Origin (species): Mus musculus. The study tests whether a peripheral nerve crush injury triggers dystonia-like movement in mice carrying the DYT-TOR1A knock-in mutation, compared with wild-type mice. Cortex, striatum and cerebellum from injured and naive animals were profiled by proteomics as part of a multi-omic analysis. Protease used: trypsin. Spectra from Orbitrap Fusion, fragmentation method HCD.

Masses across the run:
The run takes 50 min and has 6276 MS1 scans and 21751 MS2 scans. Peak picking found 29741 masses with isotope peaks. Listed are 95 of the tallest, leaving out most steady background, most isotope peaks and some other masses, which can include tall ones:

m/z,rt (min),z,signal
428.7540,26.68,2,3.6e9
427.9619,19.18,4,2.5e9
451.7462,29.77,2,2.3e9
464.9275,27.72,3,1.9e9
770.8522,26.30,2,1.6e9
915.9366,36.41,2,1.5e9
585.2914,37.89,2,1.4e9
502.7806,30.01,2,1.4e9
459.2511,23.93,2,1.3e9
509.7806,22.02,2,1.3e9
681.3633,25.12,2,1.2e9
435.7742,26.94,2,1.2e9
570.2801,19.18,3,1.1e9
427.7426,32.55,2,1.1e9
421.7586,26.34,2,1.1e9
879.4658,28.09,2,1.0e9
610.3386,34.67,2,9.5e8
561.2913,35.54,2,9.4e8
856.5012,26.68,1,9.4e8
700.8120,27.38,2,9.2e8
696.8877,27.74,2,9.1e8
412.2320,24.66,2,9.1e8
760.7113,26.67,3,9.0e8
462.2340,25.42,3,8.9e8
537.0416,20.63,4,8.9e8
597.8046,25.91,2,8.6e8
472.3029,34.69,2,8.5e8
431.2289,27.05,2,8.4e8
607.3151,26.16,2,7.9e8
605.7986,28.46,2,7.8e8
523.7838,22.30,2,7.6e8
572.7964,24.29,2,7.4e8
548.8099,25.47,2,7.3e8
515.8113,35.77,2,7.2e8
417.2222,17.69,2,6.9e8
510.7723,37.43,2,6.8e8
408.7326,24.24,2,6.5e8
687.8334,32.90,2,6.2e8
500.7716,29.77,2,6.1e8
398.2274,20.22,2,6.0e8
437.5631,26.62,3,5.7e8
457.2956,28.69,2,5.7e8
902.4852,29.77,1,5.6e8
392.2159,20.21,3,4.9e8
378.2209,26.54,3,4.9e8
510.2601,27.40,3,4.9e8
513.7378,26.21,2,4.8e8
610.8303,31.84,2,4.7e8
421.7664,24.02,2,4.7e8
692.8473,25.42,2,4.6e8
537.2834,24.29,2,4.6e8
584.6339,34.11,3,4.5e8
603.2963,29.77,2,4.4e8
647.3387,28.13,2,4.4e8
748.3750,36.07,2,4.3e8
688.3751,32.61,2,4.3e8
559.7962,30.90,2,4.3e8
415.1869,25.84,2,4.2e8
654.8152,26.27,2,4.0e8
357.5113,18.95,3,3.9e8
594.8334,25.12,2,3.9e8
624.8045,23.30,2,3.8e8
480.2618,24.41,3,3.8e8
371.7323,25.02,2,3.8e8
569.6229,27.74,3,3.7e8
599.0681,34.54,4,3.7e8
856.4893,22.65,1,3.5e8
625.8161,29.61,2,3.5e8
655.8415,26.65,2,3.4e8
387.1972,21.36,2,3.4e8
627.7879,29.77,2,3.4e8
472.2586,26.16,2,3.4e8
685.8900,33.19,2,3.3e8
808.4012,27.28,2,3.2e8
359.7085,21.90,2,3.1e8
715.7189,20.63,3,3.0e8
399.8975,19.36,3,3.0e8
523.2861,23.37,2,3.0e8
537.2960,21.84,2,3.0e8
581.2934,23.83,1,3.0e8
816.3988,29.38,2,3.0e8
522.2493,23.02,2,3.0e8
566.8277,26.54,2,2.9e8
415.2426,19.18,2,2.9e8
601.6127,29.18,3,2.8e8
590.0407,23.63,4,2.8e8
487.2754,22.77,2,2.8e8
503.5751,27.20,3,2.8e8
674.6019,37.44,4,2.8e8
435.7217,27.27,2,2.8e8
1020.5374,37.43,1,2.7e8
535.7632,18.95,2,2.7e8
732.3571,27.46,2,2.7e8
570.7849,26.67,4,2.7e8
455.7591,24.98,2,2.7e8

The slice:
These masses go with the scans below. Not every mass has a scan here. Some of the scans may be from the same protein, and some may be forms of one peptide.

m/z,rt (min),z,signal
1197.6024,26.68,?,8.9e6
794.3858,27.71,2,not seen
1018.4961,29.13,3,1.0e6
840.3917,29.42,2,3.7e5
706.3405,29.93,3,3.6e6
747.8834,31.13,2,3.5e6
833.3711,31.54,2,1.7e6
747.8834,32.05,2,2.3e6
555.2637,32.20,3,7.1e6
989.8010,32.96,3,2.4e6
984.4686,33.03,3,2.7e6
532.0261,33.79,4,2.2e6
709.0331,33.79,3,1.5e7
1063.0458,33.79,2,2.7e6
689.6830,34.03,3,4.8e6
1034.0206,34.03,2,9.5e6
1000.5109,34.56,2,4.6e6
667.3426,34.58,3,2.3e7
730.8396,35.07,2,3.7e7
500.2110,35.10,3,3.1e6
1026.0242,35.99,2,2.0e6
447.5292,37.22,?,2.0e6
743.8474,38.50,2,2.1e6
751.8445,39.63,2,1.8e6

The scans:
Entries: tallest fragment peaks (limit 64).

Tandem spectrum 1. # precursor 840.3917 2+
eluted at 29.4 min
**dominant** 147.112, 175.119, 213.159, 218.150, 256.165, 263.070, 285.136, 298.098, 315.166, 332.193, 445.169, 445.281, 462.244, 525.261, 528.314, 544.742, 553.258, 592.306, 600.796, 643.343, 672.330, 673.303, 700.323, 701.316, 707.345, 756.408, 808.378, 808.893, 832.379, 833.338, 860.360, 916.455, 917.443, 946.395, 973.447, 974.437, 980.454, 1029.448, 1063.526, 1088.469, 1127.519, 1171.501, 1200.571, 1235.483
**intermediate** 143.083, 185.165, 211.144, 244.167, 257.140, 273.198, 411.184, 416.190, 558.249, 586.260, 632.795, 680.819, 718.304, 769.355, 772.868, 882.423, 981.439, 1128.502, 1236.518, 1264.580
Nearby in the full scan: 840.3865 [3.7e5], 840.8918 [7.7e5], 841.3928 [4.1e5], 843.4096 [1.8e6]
Interpretation: AALC[Carbamidomethyl]HFC[Carbamidomethyl]IDM[Oxidation]LNAK
Conf.: confident
Other candidates: none close
Matched peaks:
ion	m/z
b9	1088.469
y2	218.150
y1	147.112
y3	332.193
y9-CH4SO	1063.526
b6	700.323
a5	525.261
y8-CH4SO	916.455
b5	553.258
b7	860.360
b3	256.165
y5-CH4SO	528.314
a6	672.330
internal C[Carbamidomethyl]H	298.098
b10-CH4SO	1171.501
y9	1127.519
y6-CH4SO	643.343
y8	980.454
b8	973.447
y10-CH4SO++	600.796
y3-NH3	315.166
internal C[Carbamidomethyl]HF	445.169
b9++	544.742
internal HF	285.136
y5	592.306
y4	445.281
y6	707.345
b10	1235.483
internal DM[Oxidation]	263.070
y10	1264.580
internal LC[Carbamidomethyl]HF	558.249
y10++	632.795
internal HF-CO	257.140
b4	416.190
internal LC[Carbamidomethyl]H	411.184
b2	143.083
y12++	769.355

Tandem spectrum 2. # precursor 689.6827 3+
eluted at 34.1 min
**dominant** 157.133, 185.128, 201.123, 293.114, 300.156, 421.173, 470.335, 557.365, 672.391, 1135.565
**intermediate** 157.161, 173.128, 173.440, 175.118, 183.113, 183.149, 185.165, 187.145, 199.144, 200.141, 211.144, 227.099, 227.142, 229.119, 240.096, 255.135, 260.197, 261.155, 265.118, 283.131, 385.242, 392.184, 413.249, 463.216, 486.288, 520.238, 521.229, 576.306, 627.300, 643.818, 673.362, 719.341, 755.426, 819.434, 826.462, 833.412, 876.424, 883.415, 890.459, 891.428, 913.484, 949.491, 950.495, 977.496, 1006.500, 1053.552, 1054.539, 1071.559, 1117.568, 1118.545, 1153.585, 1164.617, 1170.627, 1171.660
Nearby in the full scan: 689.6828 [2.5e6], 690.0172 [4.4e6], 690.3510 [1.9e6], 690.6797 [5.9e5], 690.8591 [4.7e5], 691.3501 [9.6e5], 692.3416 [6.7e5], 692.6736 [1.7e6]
Interpretation: AIDIYEQVGTSAM[Oxidation]DSPLLK
Conf.: confident
Other candidates: none close
Matched peaks:
ion	m/z
a2	157.133
b3	300.156
y4	470.335
internal ID-CO	201.123
b2	185.128
y5	557.365
y6	672.391
internal YEQ	421.173
internal YE	293.114
y11	1135.565
y2	260.197
y7	819.434
y8	890.459
internal ID	229.119
y9	977.496
internal YE-CO	265.118
internal DIY	392.184
y7-CH4SO	755.426
y3++	187.145
y11-H2O	1117.568
internal DIYE	521.229
y11-NH3	1118.545
b5	576.306
internal PL	211.144
internal PL-CO	183.149
b7	833.412
internal YEQV	520.238

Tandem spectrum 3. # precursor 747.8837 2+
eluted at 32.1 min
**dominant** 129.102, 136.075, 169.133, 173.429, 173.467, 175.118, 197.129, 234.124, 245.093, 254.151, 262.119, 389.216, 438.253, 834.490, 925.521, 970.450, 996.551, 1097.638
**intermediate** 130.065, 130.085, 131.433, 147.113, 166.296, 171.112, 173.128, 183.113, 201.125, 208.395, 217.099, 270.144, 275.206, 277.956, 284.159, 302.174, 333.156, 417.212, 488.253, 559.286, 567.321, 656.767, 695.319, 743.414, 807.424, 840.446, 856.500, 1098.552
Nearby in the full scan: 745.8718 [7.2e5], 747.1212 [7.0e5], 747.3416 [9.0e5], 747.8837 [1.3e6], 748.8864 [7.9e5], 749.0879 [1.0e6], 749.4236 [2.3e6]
Interpretation: [Delta:H(2)C(2)]-VAGYAAQLEQYQK
Conf.: fairly confident
Other candidates: none close
Matched peaks:
ion	m/z
y1-H2O	129.102
imm(Y)	136.075
b2	197.129
b3	254.151
a2	169.133
a4	389.216
b4	417.212
y1	147.113
b5	488.253
y1-NH3	130.085
b6	559.286

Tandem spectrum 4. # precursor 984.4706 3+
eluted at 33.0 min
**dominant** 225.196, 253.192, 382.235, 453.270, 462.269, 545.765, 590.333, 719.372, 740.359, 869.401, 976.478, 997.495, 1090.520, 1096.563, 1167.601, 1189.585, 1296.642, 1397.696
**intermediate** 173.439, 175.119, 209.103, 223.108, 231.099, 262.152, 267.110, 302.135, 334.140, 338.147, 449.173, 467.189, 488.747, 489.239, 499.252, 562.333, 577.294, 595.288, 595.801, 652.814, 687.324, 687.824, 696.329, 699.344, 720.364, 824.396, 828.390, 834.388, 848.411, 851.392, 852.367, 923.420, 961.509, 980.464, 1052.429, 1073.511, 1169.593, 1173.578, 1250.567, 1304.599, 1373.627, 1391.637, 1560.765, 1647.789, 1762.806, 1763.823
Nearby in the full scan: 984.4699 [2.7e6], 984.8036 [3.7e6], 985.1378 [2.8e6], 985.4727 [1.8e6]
Interpretation: [Delta:H(2)C(2)]-LLEAHEEQNVDSYTEAVKEYDSISR
Conf.: fairly confident
Other candidates: none close
Matched peaks:
ion	m/z
y8	997.495
y7	869.401
y4	462.269
a2	225.196
y6	740.359
y9	1096.563
b2	253.192
y10	1167.601
y12	1397.696
y11	1296.642
b9	1090.520
b3	382.235
b6	719.372
b5	590.333
b9++	545.765
b8	976.478
b10	1189.585
b4	453.270
b7	848.411
b11	1304.599
y1	175.119
y8++	499.252
y5	577.294
a5	562.333
internal VDS	302.135
internal EAH	338.147
y15 13C	1763.823
y7-NH3	852.367
b12-H2O	1373.627
b12	1391.637
internal TE	231.099
b11++	652.814
b10++	595.288
y14	1647.789
internal EAHE	467.189
y13	1560.765
b12++	696.329
y7-H2O	851.392
y15	1762.806
y14++	824.396
internal AH	209.103
internal HE	267.110
b14++	828.390
y2	262.152
b8++	488.747
b12-NH3++	687.824
b12-H2O++	687.324
y12++	699.344
y8-NH3	980.464

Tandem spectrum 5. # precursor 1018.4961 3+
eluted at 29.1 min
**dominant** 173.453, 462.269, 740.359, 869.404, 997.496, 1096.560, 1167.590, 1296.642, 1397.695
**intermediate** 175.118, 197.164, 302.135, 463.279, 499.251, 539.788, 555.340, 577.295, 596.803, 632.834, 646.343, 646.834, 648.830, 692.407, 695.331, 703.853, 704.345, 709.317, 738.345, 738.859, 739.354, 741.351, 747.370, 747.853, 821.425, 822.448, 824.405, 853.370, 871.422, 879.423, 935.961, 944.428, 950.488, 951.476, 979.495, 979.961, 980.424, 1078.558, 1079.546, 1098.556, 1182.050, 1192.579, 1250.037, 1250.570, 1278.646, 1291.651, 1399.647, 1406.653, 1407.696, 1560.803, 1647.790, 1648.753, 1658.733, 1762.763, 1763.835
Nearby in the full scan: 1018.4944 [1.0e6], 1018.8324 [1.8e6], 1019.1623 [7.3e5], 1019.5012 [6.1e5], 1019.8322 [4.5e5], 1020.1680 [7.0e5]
Relative to scan 4, this peptide measures about 102.08 Da heavier. Recurring here: scan 4's y8, y8++, y9, y10, y11, y12, y14 and y14++. Moved by the same mass, divided by the ion's charge: that scan's b4 to 555.340 (b5 here), b5 to 692.407 (b6 here), b7 to 950.488 (b8 here), b8 to 1078.558 (b9 here), b8++ to 539.788 (b9++ here).
Interpretation: KLLEAHEEQNVDSYTEAVKEYDSISR
Conf.: confident
Other candidates: none close
Matched peaks:
ion	m/z
y8	997.496
y7	869.404
y4	462.269
y6	740.359
y9	1096.560
y10	1167.590
y12	1397.695
y11	1296.642
b10++	596.803
b6	692.407
b12++	703.853
b13++	747.370
y5	577.295
y14	1647.790
y8++	499.251
y14++	824.405
y1	175.118
b9	1078.558
y9-NH3	1079.546
b10	1192.579
b11	1291.651
y24++	1406.653
b8	950.488
internal VDS	302.135
y17-NH3++	979.961
b12-NH3++	695.331
y11-H2O	1278.646
y11++	648.830
b5	555.340
y8-H2O	979.495
b11++	646.343
b9++	539.788
b15++	879.423
b13-NH3++	738.859

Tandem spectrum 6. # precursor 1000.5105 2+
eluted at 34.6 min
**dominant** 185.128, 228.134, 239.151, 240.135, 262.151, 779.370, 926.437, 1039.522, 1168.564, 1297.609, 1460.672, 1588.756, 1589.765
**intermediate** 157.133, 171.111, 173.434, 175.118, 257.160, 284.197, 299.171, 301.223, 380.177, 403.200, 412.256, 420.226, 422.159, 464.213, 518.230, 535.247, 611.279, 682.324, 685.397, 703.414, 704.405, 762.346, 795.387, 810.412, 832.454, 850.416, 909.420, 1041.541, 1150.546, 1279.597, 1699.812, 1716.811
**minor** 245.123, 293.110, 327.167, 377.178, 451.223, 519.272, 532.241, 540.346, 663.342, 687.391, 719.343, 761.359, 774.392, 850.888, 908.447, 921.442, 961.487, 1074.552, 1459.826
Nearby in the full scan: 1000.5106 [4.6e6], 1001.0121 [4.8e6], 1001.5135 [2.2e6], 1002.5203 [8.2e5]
Interpretation: LAVQKYEELFPAFSDSR
Conf.: confident
Other candidates: none close
Matched peaks:
ion	m/z
y7	779.370
y2	262.151
y12	1460.672
y8	926.437
y11	1297.609
b2	185.128
y10	1168.564
y9	1039.522
internal VQ	228.134
y13 13C	1589.765
y13	1588.756
b3	284.197
b6	703.414
y1	175.118
y7-NH3	762.346
a2	157.133
b6-H2O	685.397
internal QK	257.160
internal AVQ	299.171
b4	412.256
y6	682.324
y4	464.213
y5	611.279
y11-H2O	1279.597
internal PAFS	403.200
internal YEE	422.159
internal AV	171.111
b7	832.454
y8-NH3	909.420
y14	1716.811
internal QKY	420.226
y10-H2O	1150.546
y14-NH3	1699.812
y7-H2O	761.359
y3	377.178
y2-NH3	245.123
b5	540.346
y15++	908.447

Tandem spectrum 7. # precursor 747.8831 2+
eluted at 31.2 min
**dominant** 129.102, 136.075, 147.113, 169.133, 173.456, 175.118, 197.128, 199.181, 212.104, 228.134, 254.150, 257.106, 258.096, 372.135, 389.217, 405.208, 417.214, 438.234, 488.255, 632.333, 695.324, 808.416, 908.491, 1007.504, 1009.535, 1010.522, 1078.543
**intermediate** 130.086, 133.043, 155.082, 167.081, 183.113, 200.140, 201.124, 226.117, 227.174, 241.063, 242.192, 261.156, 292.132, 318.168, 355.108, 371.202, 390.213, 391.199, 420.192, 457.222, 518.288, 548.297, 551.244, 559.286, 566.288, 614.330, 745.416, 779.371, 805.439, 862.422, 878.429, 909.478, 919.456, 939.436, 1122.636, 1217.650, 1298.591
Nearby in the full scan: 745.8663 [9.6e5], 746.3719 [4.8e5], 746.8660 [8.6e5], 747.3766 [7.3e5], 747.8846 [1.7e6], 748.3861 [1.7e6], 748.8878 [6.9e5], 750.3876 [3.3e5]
Same precursor as scan 3. Shared peaks include that scan's b2, b3, b4, b5, b6 and y1.
Interpretation: [Delta:H(2)C(2)]-VAGYAAQLEQYQK
Conf.: fairly confident
Other candidates: none close
Matched peaks:
ion	m/z
a2	169.133
b3	254.150
b2	197.128
y1-H2O	129.102
a4	389.217
imm(Y)	136.075
b4	417.214
y8	1007.504
b5	488.255
y1	147.113
y9	1078.543
y3	438.234
y5	695.324
y6	808.416
y4	566.288
y7-NH3	919.456
y1-NH3	130.086
b6	559.286

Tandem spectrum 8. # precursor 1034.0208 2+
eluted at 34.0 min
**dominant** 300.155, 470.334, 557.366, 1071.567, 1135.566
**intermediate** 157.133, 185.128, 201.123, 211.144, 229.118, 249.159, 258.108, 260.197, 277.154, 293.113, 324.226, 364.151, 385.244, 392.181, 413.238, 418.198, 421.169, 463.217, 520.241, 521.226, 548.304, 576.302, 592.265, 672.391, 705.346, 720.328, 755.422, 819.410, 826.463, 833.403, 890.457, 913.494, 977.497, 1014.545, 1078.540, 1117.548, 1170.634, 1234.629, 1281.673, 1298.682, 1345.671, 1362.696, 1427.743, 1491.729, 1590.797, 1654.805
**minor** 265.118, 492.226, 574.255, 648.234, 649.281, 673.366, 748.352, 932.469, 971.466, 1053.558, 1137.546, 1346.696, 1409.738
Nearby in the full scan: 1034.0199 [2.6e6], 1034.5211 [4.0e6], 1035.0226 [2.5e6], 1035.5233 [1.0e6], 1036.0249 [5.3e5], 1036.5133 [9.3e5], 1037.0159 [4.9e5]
Same neutral mass as scan 2, at another charge and at about the same time. Recurring here: scan 2's b7, y2, y4, y5, y6, y8, y9 and y11.
Interpretation: AIDIYEQVGTSAM[Oxidation]DSPLLK
Conf.: confident
Other candidates: none close
Matched peaks:
ion	m/z
b3	300.155
y11-CH4SO	1071.567
y4	470.334
y11	1135.566
y5	557.366
a4	385.244
b4	413.238
y12-CH4SO	1170.634
internal YEQ	421.169
b2	185.128
internal ID-CO	201.123
y12	1234.629
a2	157.133
internal YE	293.113
internal DIY	392.181
y9-CH4SO	913.494
y2	260.197
internal ID	229.118
y9	977.497
y14-CH4SO	1427.743
y6	672.391
internal DIYE	521.226
y10-CH4SO	1014.545
y8-CH4SO	826.463
y8	890.457
b6	705.346
y14	1491.729
b5	576.302
y13-NH3	1345.671
y10	1078.540
y15-CH4SO	1590.797
a5	548.304
internal PL	211.144
internal EQ	258.108
y15	1654.805
y13	1362.696
y11-H2O	1117.548
internal YEQV	520.241
internal PLL	324.226
internal IY	277.154
b7	833.403
internal IY-CO	249.159
b8	932.469
internal YE-CO	265.118

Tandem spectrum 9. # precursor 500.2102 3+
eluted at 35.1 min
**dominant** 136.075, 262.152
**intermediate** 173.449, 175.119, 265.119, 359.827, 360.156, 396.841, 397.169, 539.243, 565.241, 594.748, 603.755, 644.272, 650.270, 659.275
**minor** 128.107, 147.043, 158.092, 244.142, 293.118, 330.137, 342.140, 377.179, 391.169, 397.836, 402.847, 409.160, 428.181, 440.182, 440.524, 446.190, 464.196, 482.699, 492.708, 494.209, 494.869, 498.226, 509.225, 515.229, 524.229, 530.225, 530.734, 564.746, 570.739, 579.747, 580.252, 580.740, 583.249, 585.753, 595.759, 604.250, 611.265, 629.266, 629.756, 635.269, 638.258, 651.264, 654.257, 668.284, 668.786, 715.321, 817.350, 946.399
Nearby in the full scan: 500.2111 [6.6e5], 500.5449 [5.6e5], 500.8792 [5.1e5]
Interpretation: YEELFPAFSDSR and a calcium ion in place of two protons (+37.947 Da), position not fixed by the fragments
Conf.: fairly confident
Other candidates: none close
Matched peaks:
ion	m/z
imm(Y)	136.075
y2	262.152
y1	175.119
a2	265.119
y11-H2O++	659.275
y9+++	359.827
y9++	539.243
y10-H2O++	594.748
y10++	603.755
y2-H2O	244.142
y8++	482.699
y11++ 13C	668.786
y9-H2O++	530.225
b2	293.118
y11++	668.284
y7++	409.160
y9-NH3++	530.734
precursor-H2O+++	494.209
y1-NH3	158.092

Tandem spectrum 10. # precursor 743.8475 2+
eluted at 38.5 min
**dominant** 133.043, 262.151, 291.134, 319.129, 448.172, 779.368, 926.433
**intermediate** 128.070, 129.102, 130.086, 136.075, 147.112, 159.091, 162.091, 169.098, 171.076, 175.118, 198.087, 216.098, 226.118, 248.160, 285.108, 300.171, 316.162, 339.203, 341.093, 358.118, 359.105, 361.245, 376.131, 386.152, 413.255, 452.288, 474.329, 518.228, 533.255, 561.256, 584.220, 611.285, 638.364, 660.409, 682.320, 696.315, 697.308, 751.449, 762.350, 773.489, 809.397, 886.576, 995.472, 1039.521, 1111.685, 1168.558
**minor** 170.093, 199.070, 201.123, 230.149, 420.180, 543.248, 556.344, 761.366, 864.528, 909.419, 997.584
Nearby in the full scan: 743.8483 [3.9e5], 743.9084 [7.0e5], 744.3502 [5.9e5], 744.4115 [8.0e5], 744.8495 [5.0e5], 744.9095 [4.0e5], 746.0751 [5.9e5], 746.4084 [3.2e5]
Compared with scan 6, this peptide measures about 513.33 Da lighter. The peaks in common include scan 6's y1, y2, y6, y7, y8, y9 and y10. Moved by the same mass: that scan's b7 to 319.129 (b2 here).
Interpretation: [Delta:H(2)C(2)]-YEELFPAFSDSR
Conf.: fairly confident
Other candidates: none close
Matched peaks:
ion	m/z
b3	448.172
y7	779.368
a2	291.134
b2	319.129
y2	262.151
y8	926.433
b4	561.256
y10	1168.558
imm(Y)	136.075
y9	1039.521
a1	162.091
y1	175.118
y6	682.320
internal PA	169.098
internal PAFSD	518.228
a3	420.180
y8-NH3	909.419
b4-H2O	543.248

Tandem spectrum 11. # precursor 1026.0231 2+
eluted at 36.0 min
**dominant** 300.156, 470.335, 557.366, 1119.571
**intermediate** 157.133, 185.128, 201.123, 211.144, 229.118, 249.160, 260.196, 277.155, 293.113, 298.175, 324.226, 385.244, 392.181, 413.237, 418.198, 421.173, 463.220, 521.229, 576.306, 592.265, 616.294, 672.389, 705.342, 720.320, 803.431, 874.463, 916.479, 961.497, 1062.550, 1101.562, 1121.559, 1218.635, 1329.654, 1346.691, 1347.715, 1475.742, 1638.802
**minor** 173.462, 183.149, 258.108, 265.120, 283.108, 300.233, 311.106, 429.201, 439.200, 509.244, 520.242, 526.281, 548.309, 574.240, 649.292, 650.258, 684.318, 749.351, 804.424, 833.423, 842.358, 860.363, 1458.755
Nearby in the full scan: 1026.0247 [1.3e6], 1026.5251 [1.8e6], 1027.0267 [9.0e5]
Compared with scan 2, this peptide measures about 15.99 Da lighter. The peaks in common include scan 2's b2, b3, b5, y2, y4, y5 and y6. Moved by the same mass: that scan's y7 to 803.431, y8 to 874.463, y9 to 961.497, y11 to 1119.571.
Interpretation: AIDIYEQVGTSAMDSPLLK
Conf.: confident
Other candidates: none close
Matched peaks:
ion	m/z
b3	300.156
y11	1119.571
y4	470.335
y5	557.366
y12	1218.635
a4	385.244
internal ID-CO	201.123
b4	413.237
b2	185.128
internal YEQ	421.173
a2	157.133
internal YE	293.113
y9	961.497
y2	260.196
y7	803.431
internal ID	229.118
internal DIY	392.181
y6	672.389
y8	874.463
y13-NH3	1329.654
y14	1475.742
y13	1346.691
y10	1062.550
internal PL	211.144
y15	1638.802
b5	576.306
internal SPL	298.175
y11-H2O	1101.562
internal PLL	324.226
b6	705.342
internal IY-CO	249.160
internal IY	277.155
internal PL-CO	183.149
internal EQ	258.108
internal YE-CO	265.120
internal YEQV	520.242
a5	548.309

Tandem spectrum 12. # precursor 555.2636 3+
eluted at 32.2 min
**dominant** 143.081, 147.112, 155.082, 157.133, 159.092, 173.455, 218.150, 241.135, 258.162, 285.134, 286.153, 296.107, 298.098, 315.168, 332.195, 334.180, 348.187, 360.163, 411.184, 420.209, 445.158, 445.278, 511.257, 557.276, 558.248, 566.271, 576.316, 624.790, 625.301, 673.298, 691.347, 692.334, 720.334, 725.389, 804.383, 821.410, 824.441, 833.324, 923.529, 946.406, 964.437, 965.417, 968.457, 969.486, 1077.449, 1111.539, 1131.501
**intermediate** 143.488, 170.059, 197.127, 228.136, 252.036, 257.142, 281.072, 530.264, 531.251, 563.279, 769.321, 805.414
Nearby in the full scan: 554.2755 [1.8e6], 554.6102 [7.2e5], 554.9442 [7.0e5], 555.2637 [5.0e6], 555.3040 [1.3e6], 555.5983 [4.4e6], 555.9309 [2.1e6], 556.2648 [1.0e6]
Compared with scan 1, this peptide measures about 16.00 Da lighter. Recurring here: scan 1's b2, y1, y2, y3 and y4. Shifted by that mass, divided by the ion's charge: scan 1's y5 to 576.316, y6 to 691.347, y9 to 1111.539, y10++ to 624.790.
Interpretation: AALC[Carbamidomethyl]HFC[Carbamidomethyl]IDMLNAK
Conf.: confident
Other candidates: none close
Matched peaks:
ion	m/z
y3	332.195
y6	691.347
b2	143.081
y2	218.150
y5	576.316
y9	1111.539
y1	147.112
y10++	624.790
y4	445.278
internal LC[Carbamidomethyl]H	411.184
y3-NH3	315.168
internal LC[Carbamidomethyl]HF	558.248

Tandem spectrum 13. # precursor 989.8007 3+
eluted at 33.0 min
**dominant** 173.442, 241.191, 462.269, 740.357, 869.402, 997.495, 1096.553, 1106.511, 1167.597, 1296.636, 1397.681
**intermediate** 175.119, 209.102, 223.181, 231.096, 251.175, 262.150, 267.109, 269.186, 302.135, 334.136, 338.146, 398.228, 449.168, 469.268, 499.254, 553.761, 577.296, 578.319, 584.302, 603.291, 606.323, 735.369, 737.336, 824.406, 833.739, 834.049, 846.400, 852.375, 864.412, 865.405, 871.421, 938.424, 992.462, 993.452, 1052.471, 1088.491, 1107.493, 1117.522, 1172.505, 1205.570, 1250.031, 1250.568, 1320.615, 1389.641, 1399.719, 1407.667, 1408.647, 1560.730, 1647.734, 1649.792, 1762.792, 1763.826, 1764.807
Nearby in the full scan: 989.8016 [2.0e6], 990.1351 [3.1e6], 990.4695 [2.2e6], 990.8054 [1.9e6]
Relative to scan 4, the neutral mass is about 15.99 Da heavier. Shared peaks include that scan's y8, y8++, y9, y10, y11, y12, y14++ and y15. Shifted by that mass: that scan's b2 to 269.186, b3 to 398.228, b4 to 469.268, b5 to 606.323, b6 to 735.369.
Interpretation: [Acetyl]-LLEAHEEQNVDSYTEAVKEYDSISR
Conf.: fairly confident
Other candidates: none close
Matched peaks:
ion	m/z
y8	997.495
y7	869.402
y4	462.269
y6	740.357
y9	1096.553
y10	1167.597
a2	241.191
y12	1397.681
b9	1106.511
y11	1296.636
b3	398.228
b2	269.186
b8	992.462
b9++	553.761
b5	606.323
b11	1320.615
b2-H2O	251.175
b10	1205.570
y5	577.296
y8++	499.254
b7	864.412
b6	735.369
y1	175.119
y15	1762.792
internal TE	231.096
internal VDS	302.135
b12-H2O	1389.641
y10++	584.302
y7-NH3	852.375
b9-H2O	1088.491
b4	469.268
y2	262.150
internal HE	267.109
y14++	824.406
internal AH	209.102
b10++	603.291
b7-H2O	846.400
internal EAH	338.146
y13	1560.730

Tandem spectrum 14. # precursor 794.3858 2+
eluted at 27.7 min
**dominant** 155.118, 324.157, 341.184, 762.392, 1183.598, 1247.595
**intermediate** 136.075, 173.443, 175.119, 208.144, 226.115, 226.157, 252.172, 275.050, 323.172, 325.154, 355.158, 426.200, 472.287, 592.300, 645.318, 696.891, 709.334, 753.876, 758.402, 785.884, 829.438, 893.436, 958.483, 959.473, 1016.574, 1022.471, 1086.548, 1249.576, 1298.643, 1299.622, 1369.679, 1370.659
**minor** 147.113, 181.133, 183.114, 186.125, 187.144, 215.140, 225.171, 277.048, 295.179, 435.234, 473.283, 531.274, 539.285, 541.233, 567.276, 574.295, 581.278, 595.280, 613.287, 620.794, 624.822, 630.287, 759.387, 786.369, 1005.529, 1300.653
Interpretation: [Delta:H(2)C(2)]-KADPQEAINC[Carbamidomethyl]LM[Oxidation]R
Conf.: fairly confident
Other candidates: none close
Matched peaks:
ion	m/z
y10-CH4SO	1183.598
b3	341.184
precursor-CH4SO++	762.392
b1	155.118
b3-NH3	324.157
y10	1247.595
y8-CH4SO	958.483
y7-CH4SO	829.438
y1	175.119
y6-CH4SO	758.402
internal PQEA	426.200
b2	226.157
b11-NH3	1249.576
y8	1022.471
b2-H2O	208.144
y5-CH4SO	645.318
y7	893.436
b3-H2O	323.172
precursor-NH3++	785.884
y3	435.234
internal PQEAI	539.285
y4	595.280
y4-CH4SO	531.274

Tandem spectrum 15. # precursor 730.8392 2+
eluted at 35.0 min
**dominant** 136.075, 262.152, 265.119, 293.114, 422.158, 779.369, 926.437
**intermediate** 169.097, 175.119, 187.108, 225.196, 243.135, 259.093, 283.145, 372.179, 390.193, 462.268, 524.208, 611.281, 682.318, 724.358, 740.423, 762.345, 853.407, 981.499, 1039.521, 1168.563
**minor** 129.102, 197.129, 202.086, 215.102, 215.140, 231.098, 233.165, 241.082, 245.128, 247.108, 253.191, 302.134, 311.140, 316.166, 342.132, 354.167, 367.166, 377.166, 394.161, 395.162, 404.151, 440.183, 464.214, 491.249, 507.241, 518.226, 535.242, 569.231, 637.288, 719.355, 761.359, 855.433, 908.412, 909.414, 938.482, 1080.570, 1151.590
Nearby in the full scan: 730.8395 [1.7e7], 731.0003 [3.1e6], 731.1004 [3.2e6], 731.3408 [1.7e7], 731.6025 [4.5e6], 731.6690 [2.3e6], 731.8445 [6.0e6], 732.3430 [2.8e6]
Relative to scan 10, the neutral mass is about 26.02 Da lighter. Shared peaks include that scan's y1, y2, y8, y9 and y10. Moved by the same mass: scan 10's b2 to 293.114, b3 to 422.158, b4 to 535.242.
Interpretation: YEELFPAFSDSR
Conf.: confident
Other candidates: none close
Matched peaks:
ion	m/z
b6	779.369
b2	293.114
y2	262.152
imm(Y)	136.075
a2	265.119
b3	422.158
y8	926.437
y9	1039.521
internal EE	259.093
y10	1168.563
y1	175.119
internal EEL	372.179
y7-NH3	762.345
b5	682.318
internal EL	243.135
y5	611.281
internal PA	169.097
y7++	390.193
internal EEL-H2O	354.167
internal PAFSD	518.226
internal FPA	316.166
internal EL-CO	215.140
b4	535.242
y4	464.214
b6-H2O	761.359
y8-NH3	909.414
internal EE-CO	231.098
y2-NH3	245.128
internal EE-H2O	241.082
a3	394.161
y8-H2O	908.412
b3-H2O	404.151

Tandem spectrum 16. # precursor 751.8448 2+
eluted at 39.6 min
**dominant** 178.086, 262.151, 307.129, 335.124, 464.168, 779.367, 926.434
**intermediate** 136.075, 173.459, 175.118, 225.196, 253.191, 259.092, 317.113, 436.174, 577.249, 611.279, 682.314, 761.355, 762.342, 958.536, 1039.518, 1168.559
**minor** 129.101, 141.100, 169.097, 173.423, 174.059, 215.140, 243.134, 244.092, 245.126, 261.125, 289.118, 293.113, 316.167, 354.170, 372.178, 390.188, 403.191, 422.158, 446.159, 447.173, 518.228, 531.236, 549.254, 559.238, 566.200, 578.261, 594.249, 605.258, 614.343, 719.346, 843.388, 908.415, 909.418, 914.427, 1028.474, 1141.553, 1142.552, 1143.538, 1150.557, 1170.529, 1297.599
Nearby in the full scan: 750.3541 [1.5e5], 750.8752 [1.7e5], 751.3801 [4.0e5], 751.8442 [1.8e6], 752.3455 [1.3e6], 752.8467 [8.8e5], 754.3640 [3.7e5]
Relative to scan 15, this peptide measures about 42.01 Da heavier. The peaks in common include that scan's y1, y2, y5, y7++, y8, y9 and y10. Moved by the same mass: scan 15's b2 to 335.124, b3 to 464.168, b4 to 577.249.
Interpretation: [Acetyl]-YEELFPAFSDSR
Conf.: fairly confident
Other candidates: none close
Matched peaks:
ion	m/z
y7	779.367
b3	464.168
b2	335.124
y2	262.151
a2	307.129
a1	178.086
y8	926.434
y9	1039.518
y10	1168.559
b2-H2O	317.113
imm(Y)	136.075
y7-NH3	762.342
b4	577.249
y1	175.118
y6	682.314
a3	436.174
y7-H2O	761.355
y5	611.279
internal EE	259.092
b3-H2O	446.159
internal PA	169.097
internal FPA	316.167
y2-NH3	245.126
y8-NH3	909.418
y7++	390.188
internal EEL	372.178
y8-H2O	908.415
internal EL	243.134
internal EL-CO	215.140
y11	1297.599
b4-H2O	559.238
y10-H2O	1150.557
a4	549.254
internal PA-CO	141.100
internal PAFSDS	605.258
y5-NH3	594.249

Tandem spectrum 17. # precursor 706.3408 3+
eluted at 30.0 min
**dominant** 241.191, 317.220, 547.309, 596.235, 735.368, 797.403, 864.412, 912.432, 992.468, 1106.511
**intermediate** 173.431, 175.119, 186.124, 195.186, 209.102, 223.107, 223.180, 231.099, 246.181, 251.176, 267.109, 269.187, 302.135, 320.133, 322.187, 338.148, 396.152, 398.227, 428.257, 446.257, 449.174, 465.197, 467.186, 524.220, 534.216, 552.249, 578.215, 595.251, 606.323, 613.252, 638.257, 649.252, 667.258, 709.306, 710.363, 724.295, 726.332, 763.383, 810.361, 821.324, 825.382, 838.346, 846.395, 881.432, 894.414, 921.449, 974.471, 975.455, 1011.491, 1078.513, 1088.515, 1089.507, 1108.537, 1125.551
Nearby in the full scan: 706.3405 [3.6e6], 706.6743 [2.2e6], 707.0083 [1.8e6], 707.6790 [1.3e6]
Compared with scan 13, the neutral mass is about 850.38 Da lighter. Shared peaks include that scan's b2, b3, b5, b6, b7, b8 and b9. Shifted by that mass: that scan's y9 to 246.181 (y2 here), y10 to 317.220 (y3 here), y11 to 446.257 (y4 here), y12 to 547.309 (y5 here), y13 to 710.363 (y6 here).
Interpretation: [Acetyl]-LLEAHEEQNVDSYTEAVK
Conf.: fairly confident
Other candidates: none close
Matched peaks:
ion	m/z
y8	912.432
a2	241.191
y7	797.403
b8	992.468
b9	1106.511
b7	864.412
b6	735.368
y5	547.309
y3	317.220
y6	710.363
internal VDS	302.135
internal EAHE	467.186
internal EAH	338.148
b2	269.187
b5	606.323
y9	1011.491
y4	446.257
y2	246.181
b2-H2O	251.176
y10	1125.551
internal HE	267.109
y8-H2O	894.414
b8-H2O	974.471
internal EAH-H2O	320.133
b3	398.227
b7-H2O	846.395
a9	1078.513
internal TE	231.099
b9-H2O	1088.515
y4-H2O	428.257
internal VDSY	465.197
internal AH	209.102
internal HEE	396.152
b8-NH3	975.455

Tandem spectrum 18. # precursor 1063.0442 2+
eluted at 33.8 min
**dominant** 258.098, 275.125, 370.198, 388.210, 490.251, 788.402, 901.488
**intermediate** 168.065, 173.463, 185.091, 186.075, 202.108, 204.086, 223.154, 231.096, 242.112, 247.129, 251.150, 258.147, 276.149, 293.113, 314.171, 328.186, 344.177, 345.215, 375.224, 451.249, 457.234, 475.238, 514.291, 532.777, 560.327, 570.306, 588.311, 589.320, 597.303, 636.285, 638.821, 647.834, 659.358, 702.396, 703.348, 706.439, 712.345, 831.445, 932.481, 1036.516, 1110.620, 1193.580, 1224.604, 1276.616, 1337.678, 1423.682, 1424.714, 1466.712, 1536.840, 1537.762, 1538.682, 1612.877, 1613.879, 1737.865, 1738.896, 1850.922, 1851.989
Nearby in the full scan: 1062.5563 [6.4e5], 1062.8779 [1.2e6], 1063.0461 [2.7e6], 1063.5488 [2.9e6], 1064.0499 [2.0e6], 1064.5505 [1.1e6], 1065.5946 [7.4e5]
Interpretation: HHISIAEIYETELVDVEK
Conf.: confident
Other candidates: none close
Matched peaks:
ion	m/z
b2	275.125
b3-H2O	370.198
y4	490.251
b8	901.488
b3	388.210
b7	788.402
y5	589.320
b12-H2O++	703.348
internal HI	251.150
internal HI-CO	223.154
y3	375.224
b6	659.358
b11-H2O++	638.821
y13	1537.762
y15	1737.865
y6	702.396
b5-H2O	570.306
a2	247.129
b12++	712.345
y10	1224.604
b10++	597.303
b4-H2O	457.234
b12	1423.682
y2-H2O	258.147
y8	932.481
internal IAE	314.171
b10	1193.580
b4	475.238
internal LVD	328.186
b9++	532.777
y11	1337.678
b11++	647.834
y7	831.445
y12	1466.712
b11-H2O	1276.616
internal ET	231.096
internal YE	293.113

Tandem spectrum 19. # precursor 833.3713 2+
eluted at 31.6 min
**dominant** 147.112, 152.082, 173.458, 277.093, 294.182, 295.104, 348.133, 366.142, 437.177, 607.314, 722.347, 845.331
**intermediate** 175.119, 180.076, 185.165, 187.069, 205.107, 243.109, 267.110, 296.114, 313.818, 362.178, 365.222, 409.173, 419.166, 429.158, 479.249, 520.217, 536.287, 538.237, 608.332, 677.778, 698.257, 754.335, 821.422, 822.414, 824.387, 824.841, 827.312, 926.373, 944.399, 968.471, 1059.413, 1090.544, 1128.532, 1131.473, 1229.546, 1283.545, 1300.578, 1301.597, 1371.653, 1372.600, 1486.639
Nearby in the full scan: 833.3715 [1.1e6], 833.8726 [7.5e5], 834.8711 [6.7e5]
Interpretation: [Acetyl]-HDAATC[Carbamidomethyl]FVDAGNAFK
Conf.: fairly confident
Other candidates: none close
Matched peaks:
ion	m/z
a1	152.082
b2	295.104
b2-H2O	277.093
b3	366.142
y6	607.314
b3-H2O	348.133
y2	294.182
y1	147.112
b4	437.177
y7	722.347
b7	845.331
b9	1059.413
b4-H2O	419.166
y5	536.287
b1	180.076
b5-H2O	520.217
b6	698.257
y9	968.471
y13	1371.653
y3	365.222
b8	944.399
y11	1229.546
y8	821.422
b7-H2O	827.312
y10	1128.532
y12	1300.578
a2	267.110
internal AGN	243.109
y14	1486.639
b8-H2O	926.373
precursor-NH3++	824.841
b13-H2O++	677.778

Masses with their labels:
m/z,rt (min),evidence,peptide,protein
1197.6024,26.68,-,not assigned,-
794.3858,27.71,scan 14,[Delta:H(2)C(2)]-KADPQEAINC[Carbamidomethyl]LM[Oxidation]R,Napa
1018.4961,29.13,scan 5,KLLEAHEEQNVDSYTEAVKEYDSISR,Napa
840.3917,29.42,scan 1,AALC[Carbamidomethyl]HFC[Carbamidomethyl]IDM[Oxidation]LNAK,Napa
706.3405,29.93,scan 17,[Acetyl]-LLEAHEEQNVDSYTEAVK,Napa
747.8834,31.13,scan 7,[Delta:H(2)C(2)]-VAGYAAQLEQYQK,Napa
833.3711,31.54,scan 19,[Acetyl]-HDAATC[Carbamidomethyl]FVDAGNAFK,Napa
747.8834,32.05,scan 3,[Delta:H(2)C(2)]-VAGYAAQLEQYQK,Napa
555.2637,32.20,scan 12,AALC[Carbamidomethyl]HFC[Carbamidomethyl]IDMLNAK,Napa
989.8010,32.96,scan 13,[Acetyl]-LLEAHEEQNVDSYTEAVKEYDSISR,Napa
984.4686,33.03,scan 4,[Delta:H(2)C(2)]-LLEAHEEQNVDSYTEAVKEYDSISR,Napa
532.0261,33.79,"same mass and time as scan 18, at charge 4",HHISIAEIYETELVDVEK,Napa
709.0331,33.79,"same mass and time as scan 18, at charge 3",HHISIAEIYETELVDVEK,Napa
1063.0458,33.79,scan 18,HHISIAEIYETELVDVEK,Napa
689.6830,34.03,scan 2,AIDIYEQVGTSAM[Oxidation]DSPLLK,Napa
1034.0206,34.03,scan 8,AIDIYEQVGTSAM[Oxidation]DSPLLK,Napa
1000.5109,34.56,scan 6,LAVQKYEELFPAFSDSR,Napa
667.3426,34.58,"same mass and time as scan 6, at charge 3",LAVQKYEELFPAFSDSR,Napa
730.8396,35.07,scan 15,YEELFPAFSDSR,Napa
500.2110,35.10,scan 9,"YEELFPAFSDSR, carrying a calcium ion in place of two protons (+37.947 Da) at an undetermined site",Napa
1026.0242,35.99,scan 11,AIDIYEQVGTSAMDSPLLK,Napa
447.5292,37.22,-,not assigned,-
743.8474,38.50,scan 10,[Delta:H(2)C(2)]-YEELFPAFSDSR,Napa
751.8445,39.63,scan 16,[Acetyl]-YEELFPAFSDSR,Napa

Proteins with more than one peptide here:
- Scans 1, 2, 3, 4, 5, 6, 7, 8, 9, 10, 11, 12, 13, 14, 15, 16, 17, 18 and 19: 11 peptides of Alpha-soluble NSF attachment protein (Napa, Q9DB05). These scans cover residues 79-106, 123-140, 168-199, 209-239 and 246-271 of its 295 residues.